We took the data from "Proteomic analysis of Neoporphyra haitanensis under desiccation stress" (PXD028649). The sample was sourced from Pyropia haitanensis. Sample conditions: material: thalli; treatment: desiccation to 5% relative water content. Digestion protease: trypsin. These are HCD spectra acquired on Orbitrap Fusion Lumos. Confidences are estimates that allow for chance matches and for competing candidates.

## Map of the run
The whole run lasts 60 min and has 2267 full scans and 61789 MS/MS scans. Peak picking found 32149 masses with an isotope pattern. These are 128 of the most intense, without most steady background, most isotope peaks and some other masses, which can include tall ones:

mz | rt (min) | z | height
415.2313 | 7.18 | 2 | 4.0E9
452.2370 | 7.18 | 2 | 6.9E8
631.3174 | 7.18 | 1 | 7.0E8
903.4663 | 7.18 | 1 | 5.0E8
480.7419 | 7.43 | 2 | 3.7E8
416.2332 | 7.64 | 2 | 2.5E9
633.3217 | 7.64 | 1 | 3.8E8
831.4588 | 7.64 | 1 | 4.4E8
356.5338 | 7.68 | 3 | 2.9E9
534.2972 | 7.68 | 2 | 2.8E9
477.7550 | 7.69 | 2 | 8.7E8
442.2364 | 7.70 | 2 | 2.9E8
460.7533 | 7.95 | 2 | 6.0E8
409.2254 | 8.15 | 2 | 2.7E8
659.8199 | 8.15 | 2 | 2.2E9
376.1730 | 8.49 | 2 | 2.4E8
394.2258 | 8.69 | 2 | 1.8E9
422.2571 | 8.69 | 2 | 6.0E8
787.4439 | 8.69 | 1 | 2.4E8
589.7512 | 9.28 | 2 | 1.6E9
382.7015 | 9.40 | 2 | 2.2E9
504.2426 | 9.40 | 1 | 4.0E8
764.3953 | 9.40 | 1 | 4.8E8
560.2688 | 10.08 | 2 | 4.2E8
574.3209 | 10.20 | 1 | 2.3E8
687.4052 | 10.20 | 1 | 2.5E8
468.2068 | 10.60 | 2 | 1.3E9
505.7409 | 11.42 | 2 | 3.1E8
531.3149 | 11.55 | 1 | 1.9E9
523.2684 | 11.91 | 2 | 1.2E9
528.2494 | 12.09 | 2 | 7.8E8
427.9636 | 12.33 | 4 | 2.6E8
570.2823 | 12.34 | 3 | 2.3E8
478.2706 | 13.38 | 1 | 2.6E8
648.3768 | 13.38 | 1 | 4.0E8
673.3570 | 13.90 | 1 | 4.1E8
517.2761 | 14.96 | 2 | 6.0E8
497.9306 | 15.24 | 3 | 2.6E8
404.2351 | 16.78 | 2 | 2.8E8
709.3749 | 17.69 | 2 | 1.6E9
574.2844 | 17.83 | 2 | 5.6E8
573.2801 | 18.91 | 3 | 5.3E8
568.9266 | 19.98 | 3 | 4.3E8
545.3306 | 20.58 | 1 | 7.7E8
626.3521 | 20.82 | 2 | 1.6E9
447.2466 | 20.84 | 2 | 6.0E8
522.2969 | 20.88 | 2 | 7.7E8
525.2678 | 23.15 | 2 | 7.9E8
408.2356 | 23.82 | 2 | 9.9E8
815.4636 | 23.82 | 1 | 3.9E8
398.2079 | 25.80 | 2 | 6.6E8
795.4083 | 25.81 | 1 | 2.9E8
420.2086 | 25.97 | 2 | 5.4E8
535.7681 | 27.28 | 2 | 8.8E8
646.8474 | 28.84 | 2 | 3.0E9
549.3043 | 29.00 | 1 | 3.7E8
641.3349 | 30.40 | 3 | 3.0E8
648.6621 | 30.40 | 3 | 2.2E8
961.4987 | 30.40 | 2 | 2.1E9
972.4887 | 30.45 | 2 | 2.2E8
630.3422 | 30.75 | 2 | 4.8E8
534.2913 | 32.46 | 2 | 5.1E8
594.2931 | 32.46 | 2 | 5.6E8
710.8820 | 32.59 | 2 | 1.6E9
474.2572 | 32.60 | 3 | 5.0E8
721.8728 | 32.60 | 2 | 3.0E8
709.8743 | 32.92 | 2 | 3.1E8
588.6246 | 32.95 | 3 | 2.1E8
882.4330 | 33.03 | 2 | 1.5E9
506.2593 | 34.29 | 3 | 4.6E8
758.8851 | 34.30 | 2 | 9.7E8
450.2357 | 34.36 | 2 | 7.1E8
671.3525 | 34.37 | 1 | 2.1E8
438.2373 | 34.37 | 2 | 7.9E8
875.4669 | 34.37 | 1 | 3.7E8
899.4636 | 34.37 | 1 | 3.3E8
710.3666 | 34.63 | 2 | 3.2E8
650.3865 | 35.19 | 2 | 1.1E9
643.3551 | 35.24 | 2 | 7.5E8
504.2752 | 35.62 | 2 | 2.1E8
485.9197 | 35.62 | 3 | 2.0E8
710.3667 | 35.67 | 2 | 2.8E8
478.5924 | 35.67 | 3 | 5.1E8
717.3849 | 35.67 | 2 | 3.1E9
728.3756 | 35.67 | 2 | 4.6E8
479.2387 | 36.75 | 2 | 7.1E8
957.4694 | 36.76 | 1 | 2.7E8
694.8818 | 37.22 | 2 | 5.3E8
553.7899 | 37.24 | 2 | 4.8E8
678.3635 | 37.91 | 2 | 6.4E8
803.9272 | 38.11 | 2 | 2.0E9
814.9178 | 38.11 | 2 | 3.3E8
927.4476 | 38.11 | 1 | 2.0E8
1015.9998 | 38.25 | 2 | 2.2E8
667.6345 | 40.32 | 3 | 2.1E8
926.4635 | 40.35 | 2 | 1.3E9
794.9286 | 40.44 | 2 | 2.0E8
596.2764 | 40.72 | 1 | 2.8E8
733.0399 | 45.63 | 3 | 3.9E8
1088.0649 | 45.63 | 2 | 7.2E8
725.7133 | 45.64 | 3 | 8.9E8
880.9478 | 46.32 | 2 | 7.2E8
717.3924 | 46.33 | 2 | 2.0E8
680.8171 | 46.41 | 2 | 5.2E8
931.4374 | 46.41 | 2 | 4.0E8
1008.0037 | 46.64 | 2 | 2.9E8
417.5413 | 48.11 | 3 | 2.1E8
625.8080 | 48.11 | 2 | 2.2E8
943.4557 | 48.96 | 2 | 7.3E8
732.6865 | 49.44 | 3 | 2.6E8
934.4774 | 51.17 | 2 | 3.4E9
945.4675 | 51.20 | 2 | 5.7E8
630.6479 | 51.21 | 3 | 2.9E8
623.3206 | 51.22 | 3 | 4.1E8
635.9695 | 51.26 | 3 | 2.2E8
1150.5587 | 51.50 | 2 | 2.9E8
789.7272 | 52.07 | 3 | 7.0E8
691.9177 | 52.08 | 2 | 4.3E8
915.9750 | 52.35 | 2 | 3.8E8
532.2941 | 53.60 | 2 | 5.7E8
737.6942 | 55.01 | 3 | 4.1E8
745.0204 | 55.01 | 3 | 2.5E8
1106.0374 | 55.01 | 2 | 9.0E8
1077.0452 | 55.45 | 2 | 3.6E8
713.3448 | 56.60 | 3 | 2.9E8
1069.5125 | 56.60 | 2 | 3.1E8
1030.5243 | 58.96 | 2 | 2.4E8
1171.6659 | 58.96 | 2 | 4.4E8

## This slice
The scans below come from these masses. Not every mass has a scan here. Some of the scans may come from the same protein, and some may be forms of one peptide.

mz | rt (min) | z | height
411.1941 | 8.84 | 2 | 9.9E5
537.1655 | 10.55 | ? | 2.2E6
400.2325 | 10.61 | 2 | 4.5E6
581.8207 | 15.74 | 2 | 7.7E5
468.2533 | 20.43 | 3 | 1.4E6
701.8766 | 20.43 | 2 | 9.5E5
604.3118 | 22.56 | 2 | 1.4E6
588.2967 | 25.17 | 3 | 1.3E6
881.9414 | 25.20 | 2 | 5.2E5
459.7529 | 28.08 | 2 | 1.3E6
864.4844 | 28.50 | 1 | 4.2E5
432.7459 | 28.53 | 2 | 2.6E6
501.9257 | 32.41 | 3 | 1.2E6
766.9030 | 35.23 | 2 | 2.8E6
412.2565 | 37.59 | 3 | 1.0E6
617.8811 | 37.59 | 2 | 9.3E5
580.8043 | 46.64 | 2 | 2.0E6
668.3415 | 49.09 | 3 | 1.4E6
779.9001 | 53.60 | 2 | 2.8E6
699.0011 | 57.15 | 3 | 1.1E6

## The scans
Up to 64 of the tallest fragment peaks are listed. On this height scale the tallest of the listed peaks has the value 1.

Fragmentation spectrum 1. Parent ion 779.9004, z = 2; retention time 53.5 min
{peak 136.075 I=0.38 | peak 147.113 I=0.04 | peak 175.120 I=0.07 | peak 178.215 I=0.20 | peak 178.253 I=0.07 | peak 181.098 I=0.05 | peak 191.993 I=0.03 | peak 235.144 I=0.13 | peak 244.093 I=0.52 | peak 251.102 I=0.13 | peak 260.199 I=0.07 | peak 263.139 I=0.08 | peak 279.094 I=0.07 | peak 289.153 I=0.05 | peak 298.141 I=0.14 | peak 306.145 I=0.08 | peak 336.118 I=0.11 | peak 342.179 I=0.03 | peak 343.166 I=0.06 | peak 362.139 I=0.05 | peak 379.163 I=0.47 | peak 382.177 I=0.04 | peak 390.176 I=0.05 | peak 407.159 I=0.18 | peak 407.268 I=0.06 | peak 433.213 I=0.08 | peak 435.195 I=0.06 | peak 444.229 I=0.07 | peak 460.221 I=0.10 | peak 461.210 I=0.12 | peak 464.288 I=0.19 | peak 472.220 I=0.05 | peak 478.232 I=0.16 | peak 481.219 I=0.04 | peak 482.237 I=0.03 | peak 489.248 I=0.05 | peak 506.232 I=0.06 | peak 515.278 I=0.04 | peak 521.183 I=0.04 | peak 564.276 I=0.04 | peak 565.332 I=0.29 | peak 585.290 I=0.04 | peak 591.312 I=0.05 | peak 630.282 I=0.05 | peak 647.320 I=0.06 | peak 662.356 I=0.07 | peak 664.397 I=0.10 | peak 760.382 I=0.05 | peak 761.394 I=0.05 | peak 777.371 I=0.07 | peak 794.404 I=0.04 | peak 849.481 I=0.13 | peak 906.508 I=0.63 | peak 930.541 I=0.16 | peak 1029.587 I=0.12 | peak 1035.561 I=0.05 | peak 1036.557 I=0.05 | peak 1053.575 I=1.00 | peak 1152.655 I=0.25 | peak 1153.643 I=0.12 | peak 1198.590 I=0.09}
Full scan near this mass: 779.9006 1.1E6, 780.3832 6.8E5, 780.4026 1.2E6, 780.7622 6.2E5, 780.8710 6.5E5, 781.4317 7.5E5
Peak assignments:
y1 147.113
y2 260.199
y3 407.268
y4 464.288
y5 565.332
y6 664.397
y8 849.481
y9 906.508
y10 1053.575
y11 1152.655
b3 244.093
b4 407.159
b5 506.232
y10-H2O 1035.561
y10-NH3 1036.557
a4 379.163
a5 478.232
int YV-CO 235.144
int YV 263.139
int TGF 306.145
int GDY 336.118
int GANV 342.179
int FGAN 390.176
Imm-Y 136.075
Assignment: AGDYVFGANVTGFLK
Reliability: 99%
Also possible: none

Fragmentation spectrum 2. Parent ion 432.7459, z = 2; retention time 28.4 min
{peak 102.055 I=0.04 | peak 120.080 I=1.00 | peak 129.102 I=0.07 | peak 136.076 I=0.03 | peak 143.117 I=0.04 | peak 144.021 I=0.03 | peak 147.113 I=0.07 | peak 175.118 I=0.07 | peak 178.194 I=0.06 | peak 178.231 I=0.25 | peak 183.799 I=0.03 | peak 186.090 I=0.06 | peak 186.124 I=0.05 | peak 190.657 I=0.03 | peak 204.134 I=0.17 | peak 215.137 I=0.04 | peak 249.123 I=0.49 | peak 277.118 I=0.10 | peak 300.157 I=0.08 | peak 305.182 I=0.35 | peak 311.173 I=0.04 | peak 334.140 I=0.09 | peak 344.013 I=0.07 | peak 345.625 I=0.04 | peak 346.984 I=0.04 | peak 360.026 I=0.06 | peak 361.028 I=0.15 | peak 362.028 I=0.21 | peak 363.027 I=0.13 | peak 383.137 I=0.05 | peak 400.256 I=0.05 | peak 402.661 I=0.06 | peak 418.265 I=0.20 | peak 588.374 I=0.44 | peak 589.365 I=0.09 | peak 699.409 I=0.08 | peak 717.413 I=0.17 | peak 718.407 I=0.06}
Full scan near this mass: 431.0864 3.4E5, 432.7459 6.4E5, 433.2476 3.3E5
Peak assignments:
y1 147.113
y2 204.134
y3 305.182
y4 418.265
y6 588.374
y7 717.413
b2 277.118
b3 334.140
y1-H2O 129.102
y2-H2O 186.124
y4-H2O 400.256
y7-H2O 699.409
a2 249.123
int LT 215.137
int EGI 300.157
Imm-E 102.055
Imm-F 120.080
Assignment: FEGILTGK
Reliability: 99%
Also possible: none

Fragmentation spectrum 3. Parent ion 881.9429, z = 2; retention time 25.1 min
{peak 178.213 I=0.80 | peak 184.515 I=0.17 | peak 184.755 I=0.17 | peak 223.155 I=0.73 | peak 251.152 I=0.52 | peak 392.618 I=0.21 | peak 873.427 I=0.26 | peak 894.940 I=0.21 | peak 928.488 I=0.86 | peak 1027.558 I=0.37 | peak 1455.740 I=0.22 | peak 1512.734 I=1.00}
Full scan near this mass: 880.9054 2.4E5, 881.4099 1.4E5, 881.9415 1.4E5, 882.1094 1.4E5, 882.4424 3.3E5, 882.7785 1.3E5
Peak assignments:
y10 928.488
y11 1027.558
y16 1512.734
b2 251.152
a2 223.155
prec-NH3++ 873.427
Assignment: HIGPDTDVPAGDIGVSGR
Reliability: 60%
Also possible: none

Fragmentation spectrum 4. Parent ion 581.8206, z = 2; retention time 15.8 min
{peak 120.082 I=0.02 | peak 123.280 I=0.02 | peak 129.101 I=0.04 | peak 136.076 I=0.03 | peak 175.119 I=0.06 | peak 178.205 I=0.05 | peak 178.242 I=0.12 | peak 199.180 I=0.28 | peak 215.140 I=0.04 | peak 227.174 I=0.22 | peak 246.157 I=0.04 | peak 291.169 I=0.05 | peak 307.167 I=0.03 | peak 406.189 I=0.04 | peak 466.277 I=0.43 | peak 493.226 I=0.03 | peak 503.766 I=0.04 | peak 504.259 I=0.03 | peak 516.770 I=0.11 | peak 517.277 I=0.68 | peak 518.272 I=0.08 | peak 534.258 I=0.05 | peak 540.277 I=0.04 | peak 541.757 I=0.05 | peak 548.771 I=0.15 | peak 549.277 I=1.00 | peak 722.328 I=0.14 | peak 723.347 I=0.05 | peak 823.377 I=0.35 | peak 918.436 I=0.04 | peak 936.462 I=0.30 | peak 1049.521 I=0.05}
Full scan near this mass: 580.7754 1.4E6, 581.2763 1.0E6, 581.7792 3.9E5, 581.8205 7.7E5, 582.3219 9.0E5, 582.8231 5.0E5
Peak assignments:
y3 291.169
y4 406.189
y5 534.258
y7 722.328
y8 823.377
y9 936.462
b2 227.174
y1-H2O 129.101
y9-H2O 918.436
y10-NH3++ 516.770
a2 199.180
Assignment: ILITSTQDSGK
Reliability: 99%
Also possible: none

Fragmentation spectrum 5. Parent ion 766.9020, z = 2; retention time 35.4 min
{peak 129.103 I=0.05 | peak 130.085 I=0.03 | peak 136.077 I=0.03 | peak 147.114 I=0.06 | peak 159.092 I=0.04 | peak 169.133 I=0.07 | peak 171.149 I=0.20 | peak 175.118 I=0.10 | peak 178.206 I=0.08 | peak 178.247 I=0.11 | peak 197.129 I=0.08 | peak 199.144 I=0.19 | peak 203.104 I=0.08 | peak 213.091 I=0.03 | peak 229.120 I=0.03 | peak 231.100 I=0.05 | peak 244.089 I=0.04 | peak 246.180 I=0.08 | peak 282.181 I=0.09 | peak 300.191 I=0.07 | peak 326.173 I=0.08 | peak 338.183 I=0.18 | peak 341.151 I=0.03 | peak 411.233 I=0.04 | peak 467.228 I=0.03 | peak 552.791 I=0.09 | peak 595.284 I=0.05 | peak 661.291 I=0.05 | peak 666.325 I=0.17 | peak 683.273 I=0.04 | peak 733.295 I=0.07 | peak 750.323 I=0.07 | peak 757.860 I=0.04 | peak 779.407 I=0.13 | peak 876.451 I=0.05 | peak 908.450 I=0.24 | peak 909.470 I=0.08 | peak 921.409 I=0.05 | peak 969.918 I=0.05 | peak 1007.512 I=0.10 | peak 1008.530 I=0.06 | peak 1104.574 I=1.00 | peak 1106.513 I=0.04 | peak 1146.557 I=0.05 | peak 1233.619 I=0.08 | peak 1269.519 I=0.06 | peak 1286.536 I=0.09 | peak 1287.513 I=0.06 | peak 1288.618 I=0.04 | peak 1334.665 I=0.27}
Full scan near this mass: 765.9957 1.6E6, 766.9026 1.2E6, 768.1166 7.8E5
Peak assignments:
y1 175.118
y2 338.183
y3 467.228
y4 595.284
y5 666.325
y6 779.407
y7 908.450
y8 1007.512
y9 1104.574
y9++ 552.791
y10 1233.619
y11 1334.665
b2 199.144
b3 300.191
b3-H2O 282.181
a2 171.149
int PV-CO 169.133
int PV 197.129
int TE-CO 203.104
int VE 229.120
int TE 231.100
int EPV 326.173
Imm-Y 136.077
Assignment: VVTEPVEIAQEYR
Reliability: 99%
Also possible: none

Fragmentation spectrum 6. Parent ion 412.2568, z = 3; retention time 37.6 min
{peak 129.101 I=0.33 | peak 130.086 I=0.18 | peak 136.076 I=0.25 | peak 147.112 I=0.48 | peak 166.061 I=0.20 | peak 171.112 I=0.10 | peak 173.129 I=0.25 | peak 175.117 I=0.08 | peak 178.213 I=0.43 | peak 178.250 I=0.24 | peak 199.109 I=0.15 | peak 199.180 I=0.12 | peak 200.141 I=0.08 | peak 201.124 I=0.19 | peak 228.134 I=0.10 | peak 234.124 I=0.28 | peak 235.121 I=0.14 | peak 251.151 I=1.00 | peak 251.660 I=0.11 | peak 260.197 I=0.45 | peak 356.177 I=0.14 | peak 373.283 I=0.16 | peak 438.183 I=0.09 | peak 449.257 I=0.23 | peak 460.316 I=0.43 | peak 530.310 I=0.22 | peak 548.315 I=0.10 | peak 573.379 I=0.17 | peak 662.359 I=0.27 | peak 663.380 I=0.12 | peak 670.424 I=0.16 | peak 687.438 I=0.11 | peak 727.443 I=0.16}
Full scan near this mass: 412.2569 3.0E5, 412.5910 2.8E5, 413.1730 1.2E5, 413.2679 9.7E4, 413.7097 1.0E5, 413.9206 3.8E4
Peak assignments:
y1 147.112
y2 260.197
y3 373.283
y4 460.316
y6 687.438
b2 251.151
b4 449.257
b5 548.315
b6 662.359
y1-H2O 129.101
y1-NH3 130.086
y6-NH3 670.424
b5-H2O 530.310
int PT-CO 171.112
int TV-CO 173.129
int PT 199.109
int NL-CO 200.141
int TV 201.124
int NL 228.134
int HP 235.121
Assignment: LHPTVNLSILK
Reliability: 99%
Also possible: none

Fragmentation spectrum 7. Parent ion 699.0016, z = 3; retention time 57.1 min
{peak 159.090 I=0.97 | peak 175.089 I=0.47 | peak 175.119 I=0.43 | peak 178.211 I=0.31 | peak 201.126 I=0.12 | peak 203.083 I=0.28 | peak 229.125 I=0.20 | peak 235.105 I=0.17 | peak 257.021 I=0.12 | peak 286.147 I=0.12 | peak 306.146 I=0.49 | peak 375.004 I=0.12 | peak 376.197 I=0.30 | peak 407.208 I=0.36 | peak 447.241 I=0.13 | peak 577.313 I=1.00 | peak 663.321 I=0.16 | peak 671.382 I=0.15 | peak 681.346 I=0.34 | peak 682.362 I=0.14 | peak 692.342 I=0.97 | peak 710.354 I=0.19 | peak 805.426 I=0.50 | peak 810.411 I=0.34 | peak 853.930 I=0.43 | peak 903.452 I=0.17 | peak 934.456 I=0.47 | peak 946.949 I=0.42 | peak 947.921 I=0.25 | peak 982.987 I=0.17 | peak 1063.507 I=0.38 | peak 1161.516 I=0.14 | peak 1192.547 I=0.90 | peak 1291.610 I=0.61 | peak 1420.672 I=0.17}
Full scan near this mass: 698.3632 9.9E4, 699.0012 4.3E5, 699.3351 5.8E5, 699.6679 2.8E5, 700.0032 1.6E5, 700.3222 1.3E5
Peak assignments:
y1 175.119
y3 407.208
y5 577.313
y6 692.342
y7 805.426
y8 934.456
y9 1063.507
y10 1192.547
y11 1291.610
y12++ 710.354
y14++ 810.411
y15++ 853.930
y16++ 946.949
b2 203.083
b8 903.452
b10 1161.516
a2 175.089
Imm-W 159.090
Assignment: MAWSAEKVEEELDGIMTR
Reliability: 99%
Also possible: none

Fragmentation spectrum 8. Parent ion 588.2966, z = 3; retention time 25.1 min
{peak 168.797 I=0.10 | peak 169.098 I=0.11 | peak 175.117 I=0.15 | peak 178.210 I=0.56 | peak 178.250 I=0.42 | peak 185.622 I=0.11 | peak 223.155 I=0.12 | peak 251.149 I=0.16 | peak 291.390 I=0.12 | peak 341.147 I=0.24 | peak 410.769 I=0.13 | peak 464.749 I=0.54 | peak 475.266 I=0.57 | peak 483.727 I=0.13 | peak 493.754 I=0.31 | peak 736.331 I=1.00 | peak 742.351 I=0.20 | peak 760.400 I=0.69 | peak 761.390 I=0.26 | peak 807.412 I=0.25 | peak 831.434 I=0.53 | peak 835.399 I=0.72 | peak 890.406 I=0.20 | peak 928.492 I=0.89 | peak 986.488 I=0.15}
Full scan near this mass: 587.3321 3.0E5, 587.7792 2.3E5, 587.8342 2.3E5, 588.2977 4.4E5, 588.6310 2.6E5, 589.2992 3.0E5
Peak assignments:
y5 475.266
y8 760.400
y9 831.434
y10 928.492
y10++ 464.749
b2 251.149
b7 736.331
b8 835.399
a2 223.155
int PA 169.098
int PAGD 341.147
Assignment: HIGPDTDVPAGDIGVSGR
Reliability: 90%
Also possible: none

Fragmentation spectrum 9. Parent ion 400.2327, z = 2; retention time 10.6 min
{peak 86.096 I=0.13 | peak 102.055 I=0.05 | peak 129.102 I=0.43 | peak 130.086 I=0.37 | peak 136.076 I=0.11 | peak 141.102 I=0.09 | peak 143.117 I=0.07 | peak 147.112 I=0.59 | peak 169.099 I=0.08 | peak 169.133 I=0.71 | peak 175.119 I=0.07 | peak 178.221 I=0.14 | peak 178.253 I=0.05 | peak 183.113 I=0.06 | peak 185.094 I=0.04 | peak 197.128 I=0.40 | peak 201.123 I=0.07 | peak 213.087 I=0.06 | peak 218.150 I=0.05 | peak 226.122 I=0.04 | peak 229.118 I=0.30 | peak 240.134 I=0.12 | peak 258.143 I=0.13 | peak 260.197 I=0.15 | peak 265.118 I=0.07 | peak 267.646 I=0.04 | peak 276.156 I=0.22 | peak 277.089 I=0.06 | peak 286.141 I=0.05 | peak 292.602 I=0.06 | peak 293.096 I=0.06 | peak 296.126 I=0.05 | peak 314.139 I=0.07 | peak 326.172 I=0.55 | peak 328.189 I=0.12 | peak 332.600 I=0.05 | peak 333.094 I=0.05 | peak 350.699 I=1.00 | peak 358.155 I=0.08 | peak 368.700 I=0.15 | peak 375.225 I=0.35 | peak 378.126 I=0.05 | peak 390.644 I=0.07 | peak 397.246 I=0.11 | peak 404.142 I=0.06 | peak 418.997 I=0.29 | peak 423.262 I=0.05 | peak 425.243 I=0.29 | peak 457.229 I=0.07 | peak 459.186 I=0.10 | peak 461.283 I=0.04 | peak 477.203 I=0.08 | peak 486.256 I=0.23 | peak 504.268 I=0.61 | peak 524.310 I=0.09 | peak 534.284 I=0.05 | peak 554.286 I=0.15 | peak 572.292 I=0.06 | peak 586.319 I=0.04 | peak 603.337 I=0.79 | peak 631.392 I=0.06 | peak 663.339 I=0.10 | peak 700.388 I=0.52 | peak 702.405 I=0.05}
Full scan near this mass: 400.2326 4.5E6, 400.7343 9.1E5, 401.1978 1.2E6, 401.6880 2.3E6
Peak assignments:
y1 147.112
y2 276.156
y3 375.225
y4 504.268
y5 603.337
y6 700.388
y6++ 350.699
b2 197.128
b4 425.243
b5 524.310
y1-H2O 129.102
y1-NH3 130.086
y2-H2O 258.143
y4-H2O 486.256
a2 169.133
a4 397.246
int VE-CO 201.123
int VE 229.118
int PVE 326.172
int VEV 328.189
int VEVE 457.229
int PVEVE 554.286
Imm-E 102.055
Assignment: VPVEVEK
Reliability: 99%
Also possible: none

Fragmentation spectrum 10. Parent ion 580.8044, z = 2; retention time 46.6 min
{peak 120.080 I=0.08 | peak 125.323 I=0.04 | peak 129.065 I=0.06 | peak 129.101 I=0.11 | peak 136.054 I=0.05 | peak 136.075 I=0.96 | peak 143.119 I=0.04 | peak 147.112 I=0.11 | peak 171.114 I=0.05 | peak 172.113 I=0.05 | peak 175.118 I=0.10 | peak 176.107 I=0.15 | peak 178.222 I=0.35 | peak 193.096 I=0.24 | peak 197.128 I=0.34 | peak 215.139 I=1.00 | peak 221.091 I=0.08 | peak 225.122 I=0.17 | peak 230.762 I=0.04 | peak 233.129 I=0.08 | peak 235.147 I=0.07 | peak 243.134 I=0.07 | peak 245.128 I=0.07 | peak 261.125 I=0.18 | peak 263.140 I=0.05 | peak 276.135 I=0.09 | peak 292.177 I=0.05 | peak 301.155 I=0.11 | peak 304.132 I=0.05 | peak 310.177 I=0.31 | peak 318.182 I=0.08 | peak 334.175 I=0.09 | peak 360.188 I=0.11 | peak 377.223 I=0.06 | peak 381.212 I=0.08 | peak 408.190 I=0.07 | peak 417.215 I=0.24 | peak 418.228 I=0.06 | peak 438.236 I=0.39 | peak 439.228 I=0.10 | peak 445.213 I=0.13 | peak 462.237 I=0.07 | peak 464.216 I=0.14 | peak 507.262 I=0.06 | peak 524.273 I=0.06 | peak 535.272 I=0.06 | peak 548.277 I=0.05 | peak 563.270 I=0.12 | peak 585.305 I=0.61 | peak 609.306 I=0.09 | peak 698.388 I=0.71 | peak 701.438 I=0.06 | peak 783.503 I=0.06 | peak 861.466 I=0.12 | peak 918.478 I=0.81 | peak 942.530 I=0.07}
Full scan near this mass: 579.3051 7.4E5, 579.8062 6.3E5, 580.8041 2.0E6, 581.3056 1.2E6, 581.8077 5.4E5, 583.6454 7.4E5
Peak assignments:
y1 147.112
y2 310.177
y3 381.212
y4 438.236
y5 585.305
y6 698.388
y7 861.466
y8 918.478
b2 243.134
y1-H2O 129.101
b2-H2O 225.122
b4-H2O 445.213
a2 215.139
int GA 129.065
int IG-CO 143.119
int IG 171.114
int GY-CO 193.096
int GY 221.091
int FGA 276.135
int LFG 318.182
int IGY 334.175
Imm-F 120.080
Imm-Y 136.075
Assignment: EIGYLFGAYK
Reliability: 99%
Also possible: none

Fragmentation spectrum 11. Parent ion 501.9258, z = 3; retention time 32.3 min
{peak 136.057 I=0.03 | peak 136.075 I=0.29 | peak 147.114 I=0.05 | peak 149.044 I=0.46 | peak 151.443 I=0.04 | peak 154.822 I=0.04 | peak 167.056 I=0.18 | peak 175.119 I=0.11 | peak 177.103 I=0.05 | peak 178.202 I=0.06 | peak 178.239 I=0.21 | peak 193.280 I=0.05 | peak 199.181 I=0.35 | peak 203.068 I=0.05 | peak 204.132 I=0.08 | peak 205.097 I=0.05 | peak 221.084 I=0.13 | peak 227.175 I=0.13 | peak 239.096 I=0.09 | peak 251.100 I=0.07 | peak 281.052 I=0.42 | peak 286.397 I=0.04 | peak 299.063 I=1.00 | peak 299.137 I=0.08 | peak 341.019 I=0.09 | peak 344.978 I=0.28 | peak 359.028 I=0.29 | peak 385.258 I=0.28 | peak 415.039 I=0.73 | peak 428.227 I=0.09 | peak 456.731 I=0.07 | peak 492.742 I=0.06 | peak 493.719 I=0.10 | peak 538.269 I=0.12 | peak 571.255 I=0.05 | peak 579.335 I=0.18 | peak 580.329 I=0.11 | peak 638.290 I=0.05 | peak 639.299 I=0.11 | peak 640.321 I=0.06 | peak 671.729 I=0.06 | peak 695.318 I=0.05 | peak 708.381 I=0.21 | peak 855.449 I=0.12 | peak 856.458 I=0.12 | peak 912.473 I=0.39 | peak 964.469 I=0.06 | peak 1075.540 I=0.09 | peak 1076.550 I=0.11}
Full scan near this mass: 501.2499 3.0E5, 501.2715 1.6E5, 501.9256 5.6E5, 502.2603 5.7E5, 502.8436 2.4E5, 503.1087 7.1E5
Peak assignments:
y1 175.119
y3 385.258
y5 579.335
y6 708.381
y7 855.449
y7++ 428.227
y8 912.473
y8++ 456.731
y9 1075.540
y9++ 538.269
y11++ 639.299
b2 227.175
a2 199.181
Imm-Y 136.075
y7 13C 856.458
y9 13C 1076.550
Assignment: ILSDYGFEGHPLR
Reliability: 99%
Also possible: none

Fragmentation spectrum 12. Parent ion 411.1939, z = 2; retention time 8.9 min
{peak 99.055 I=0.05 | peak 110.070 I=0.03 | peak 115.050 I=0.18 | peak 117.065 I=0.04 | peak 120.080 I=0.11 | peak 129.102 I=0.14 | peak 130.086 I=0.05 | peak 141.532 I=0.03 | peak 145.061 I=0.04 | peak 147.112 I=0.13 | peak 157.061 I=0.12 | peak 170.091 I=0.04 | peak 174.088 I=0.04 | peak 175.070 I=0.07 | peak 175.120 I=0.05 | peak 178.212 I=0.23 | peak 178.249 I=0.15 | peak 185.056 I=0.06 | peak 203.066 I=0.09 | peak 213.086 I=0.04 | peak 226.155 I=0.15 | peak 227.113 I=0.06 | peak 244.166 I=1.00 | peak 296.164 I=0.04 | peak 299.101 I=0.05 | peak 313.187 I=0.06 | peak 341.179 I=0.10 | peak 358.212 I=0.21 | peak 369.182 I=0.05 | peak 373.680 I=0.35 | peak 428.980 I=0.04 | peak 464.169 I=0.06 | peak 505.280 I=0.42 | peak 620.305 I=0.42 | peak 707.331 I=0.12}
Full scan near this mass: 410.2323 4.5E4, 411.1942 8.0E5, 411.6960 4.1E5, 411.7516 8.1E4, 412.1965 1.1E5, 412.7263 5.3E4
Peak assignments:
y1 147.112
y2 244.166
y3 358.212
y4 505.280
y5 620.305
y6 707.331
b2 115.050
b5 464.169
y1-H2O 129.102
y1-NH3 130.086
y2-H2O 226.155
y3-NH3 341.179
y7-H2O++ 373.680
b4-H2O 299.101
a3 174.088
int GS-CO 117.065
int GS 145.061
int SD-CO 175.070
int SD-H2O 185.056
int SD 203.066
Imm-F 120.080
Assignment: GGSDFNPK
Reliability: 99%
Also possible: none

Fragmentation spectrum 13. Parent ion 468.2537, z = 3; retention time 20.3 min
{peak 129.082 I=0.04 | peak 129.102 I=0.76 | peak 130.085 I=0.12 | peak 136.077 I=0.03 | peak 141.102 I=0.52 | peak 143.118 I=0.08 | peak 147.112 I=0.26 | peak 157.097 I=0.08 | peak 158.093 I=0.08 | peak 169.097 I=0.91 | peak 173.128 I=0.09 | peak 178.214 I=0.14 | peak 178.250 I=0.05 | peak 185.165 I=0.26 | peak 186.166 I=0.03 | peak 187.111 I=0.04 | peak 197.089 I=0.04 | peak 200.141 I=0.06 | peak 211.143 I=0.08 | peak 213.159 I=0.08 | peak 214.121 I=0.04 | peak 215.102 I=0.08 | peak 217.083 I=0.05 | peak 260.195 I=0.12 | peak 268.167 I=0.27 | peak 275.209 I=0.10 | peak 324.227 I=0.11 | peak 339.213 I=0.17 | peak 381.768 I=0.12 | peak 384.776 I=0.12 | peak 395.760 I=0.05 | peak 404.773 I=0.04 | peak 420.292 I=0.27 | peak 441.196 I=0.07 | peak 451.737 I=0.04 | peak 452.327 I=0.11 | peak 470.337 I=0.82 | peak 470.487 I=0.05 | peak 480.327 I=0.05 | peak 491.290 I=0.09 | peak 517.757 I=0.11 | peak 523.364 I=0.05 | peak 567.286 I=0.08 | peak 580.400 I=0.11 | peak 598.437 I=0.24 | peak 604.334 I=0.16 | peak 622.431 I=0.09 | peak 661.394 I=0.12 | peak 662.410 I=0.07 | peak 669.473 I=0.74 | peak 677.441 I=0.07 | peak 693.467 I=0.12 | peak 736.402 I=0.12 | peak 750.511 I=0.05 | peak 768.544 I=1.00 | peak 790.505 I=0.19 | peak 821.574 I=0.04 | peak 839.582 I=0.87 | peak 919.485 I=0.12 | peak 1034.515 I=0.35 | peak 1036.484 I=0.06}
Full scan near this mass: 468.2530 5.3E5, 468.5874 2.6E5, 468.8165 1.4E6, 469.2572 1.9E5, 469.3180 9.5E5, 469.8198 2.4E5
Peak assignments:
y1 147.112
y2 275.209
y4 491.290
y6 661.394
y8 919.485
y9 1034.515
y9++ 517.757
y10++ 567.286
b2 157.097
y1-NH3 130.085
y3-NH3++ 187.111
y8-NH3++ 451.737
a2 129.102
Assignment: GVLVDEEGITDKK
Reliability: 99%
Also possible: none

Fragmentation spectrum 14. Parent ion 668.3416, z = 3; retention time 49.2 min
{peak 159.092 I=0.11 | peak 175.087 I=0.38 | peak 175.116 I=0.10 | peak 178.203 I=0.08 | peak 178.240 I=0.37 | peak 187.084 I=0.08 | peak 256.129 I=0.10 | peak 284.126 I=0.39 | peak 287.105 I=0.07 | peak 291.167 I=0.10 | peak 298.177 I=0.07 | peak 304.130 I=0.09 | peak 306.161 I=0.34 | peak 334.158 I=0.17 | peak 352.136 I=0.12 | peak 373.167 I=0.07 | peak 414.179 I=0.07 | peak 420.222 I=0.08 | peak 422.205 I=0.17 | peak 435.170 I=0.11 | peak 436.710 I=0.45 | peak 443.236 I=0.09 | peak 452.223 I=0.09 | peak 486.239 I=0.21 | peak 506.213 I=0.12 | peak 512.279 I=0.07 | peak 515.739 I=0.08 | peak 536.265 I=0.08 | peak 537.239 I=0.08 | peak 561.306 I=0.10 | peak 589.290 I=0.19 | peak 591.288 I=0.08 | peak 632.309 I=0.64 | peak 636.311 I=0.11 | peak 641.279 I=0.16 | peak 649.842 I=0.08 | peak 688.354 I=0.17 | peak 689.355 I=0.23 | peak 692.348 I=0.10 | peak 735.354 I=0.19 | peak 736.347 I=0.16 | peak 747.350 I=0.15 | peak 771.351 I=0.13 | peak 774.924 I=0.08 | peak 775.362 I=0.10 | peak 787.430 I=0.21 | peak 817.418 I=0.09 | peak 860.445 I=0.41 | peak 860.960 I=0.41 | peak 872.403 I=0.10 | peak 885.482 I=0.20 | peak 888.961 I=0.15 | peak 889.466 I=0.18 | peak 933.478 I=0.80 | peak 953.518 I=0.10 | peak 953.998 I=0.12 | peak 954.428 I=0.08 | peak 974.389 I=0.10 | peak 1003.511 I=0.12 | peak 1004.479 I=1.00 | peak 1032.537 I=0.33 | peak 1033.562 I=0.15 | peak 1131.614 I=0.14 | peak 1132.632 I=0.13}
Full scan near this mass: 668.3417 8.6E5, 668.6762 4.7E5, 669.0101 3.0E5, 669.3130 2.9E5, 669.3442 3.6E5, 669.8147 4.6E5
Peak assignments:
y3 291.167
y4 422.205
y5 537.239
y6 636.311
y9 933.478
y10 1032.537
y11 1131.614
y16++ 860.445
b3 284.126
b7 735.354
b8 872.403
b8++ 436.710
b9++ 486.239
a3 256.129
int PSL 298.177
int PPAWH 589.290
Imm-W 159.092
Assignment: PGEPPAWHVVPSLVDMSGK
Reliability: 99%
Also possible: none

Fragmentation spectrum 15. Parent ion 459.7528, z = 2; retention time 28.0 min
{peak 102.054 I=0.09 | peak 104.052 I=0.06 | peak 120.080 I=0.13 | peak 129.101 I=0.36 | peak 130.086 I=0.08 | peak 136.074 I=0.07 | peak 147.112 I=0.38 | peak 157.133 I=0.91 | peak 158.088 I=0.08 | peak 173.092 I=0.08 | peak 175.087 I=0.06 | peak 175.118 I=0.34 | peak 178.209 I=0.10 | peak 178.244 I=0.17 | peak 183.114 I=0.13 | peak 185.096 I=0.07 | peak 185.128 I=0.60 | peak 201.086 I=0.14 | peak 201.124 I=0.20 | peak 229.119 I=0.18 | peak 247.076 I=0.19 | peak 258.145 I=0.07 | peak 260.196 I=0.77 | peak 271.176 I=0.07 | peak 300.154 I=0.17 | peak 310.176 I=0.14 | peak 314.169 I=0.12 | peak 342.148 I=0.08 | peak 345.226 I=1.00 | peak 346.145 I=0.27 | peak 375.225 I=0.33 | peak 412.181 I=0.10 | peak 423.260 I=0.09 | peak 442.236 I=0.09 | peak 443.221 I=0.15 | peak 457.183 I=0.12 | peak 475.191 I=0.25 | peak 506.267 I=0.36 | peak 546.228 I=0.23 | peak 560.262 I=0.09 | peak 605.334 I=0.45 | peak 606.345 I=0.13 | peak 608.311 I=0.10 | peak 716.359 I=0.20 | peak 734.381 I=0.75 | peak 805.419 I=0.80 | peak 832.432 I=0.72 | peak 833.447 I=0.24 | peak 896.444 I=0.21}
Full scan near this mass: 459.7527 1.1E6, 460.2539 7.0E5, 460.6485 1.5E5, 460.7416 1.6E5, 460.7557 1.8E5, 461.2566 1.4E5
Peak assignments:
y1 147.112
y2 260.196
y3 375.225
y4 506.267
y5 605.334
y6 734.381
y7 805.419
b2 185.128
b3 314.169
y1-H2O 129.101
y1-NH3 130.086
y6-H2O 716.359
a2 157.133
int AE-CO 173.092
int AE 201.086
int EV-CO 201.124
int EV 229.119
int MD 247.076
int AEV 300.154
int VMD 346.145
Imm-E 102.054
Imm-M 104.052
Assignment: LAEVMDIK
Reliability: 99%
Also possible: none

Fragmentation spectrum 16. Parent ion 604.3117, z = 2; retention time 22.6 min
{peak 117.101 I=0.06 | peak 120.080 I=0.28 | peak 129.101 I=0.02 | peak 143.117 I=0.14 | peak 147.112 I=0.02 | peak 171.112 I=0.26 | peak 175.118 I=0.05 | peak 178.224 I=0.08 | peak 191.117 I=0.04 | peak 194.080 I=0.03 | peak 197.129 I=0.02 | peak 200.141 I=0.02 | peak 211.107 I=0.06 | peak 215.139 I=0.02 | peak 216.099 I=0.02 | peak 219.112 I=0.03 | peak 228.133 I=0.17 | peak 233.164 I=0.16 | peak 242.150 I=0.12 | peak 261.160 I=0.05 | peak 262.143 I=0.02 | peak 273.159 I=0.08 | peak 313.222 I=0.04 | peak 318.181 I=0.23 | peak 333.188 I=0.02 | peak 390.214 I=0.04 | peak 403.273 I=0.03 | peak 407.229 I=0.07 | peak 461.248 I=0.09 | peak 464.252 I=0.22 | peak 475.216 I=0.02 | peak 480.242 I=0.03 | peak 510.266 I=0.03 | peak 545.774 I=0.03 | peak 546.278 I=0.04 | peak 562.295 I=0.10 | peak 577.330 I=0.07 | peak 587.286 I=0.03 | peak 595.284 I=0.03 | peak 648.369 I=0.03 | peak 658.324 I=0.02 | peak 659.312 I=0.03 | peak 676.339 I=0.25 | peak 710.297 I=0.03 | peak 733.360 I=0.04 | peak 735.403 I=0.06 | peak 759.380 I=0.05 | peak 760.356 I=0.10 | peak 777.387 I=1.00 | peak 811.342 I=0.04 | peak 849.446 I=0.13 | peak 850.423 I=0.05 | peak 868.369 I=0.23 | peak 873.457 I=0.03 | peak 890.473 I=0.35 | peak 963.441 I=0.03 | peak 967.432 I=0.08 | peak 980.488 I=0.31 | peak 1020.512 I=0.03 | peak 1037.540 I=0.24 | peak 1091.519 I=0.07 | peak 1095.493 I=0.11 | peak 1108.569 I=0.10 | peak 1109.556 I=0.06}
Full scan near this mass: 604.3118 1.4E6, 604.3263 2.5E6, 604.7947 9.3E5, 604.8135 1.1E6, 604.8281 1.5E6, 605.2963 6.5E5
Peak assignments:
y1 147.112
y3 407.229
y4 464.252
y5 577.330
y6 648.369
y7 735.403
y8 849.446
y9 980.488
b2 228.133
y1-H2O 129.101
y10-NH3 1091.519
y10-H2O++ 545.774
b2-NH3 211.107
a2 200.141
int AIG 242.150
y10-H2O++ 13C 546.278
Assignment: VQMNSAIGPYK
Reliability: 99%
Also possible: none

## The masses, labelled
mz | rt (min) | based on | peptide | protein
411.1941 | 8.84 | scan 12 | GGSDFNPK | gdh
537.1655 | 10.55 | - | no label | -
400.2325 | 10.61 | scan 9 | VPVEVEK | Uncharacterized protein (A0ACC3BQH6)
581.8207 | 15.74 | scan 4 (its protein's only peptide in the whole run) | ILITSTQDSGK | Uncharacterized protein (A0ACC3BID2) (rests on one peptide)
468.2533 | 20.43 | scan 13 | GVLVDEEGITDKK | gdh
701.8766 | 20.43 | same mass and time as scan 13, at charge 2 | GVLVDEEGITDKK | gdh
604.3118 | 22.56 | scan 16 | VQMNSAIGPYK | gdh
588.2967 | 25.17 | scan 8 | HIGPDTDVPAGDIGVSGR | gdh
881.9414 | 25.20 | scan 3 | HIGPDTDVPAGDIGVSGR (uncertain) | gdh, if the peptide is right
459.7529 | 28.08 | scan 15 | LAEVMDIK | gdh
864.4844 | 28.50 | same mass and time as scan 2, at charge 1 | FEGILTGK | gdh
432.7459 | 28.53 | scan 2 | FEGILTGK | gdh
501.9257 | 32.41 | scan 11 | ILSDYGFEGHPLR | Uncharacterized protein (A0ACC3BSH4)
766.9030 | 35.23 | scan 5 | VVTEPVEIAQEYR | Uncharacterized protein (A0ACC3BSH4)
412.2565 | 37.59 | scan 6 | LHPTVNLSILK | gdh
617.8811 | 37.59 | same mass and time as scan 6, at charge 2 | LHPTVNLSILK | gdh
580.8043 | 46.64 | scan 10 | EIGYLFGAYK | gdh
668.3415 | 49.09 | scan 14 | PGEPPAWHVVPSLVDMSGK | Uncharacterized protein (A0ACC3CFX0)
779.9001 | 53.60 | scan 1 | AGDYVFGANVTGFLK | gdh
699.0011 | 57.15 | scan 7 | MAWSAEKVEEELDGIMTR | gdh

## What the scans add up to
- Scans 1, 2, 6, 7, 8, 10, 12, 13, 15 and 16: 10 peptides of Glutamate dehydrogenase (gdh, Q7XXT6, Pyropia yezoensis). These scans cover residues 109-119, 124-134, 156-163, 184-211, 217-224, 293-313, 430-447 and 462-476 of its 487 residues. Scan 3 may belong here too.
- Scans 5 and 11: 2 peptides of Uncharacterized protein (I4F81_003136, A0ACC3BSH4, Pyropia yezoensis). These scans cover residues 255-267 and 287-299 of its 330 residues.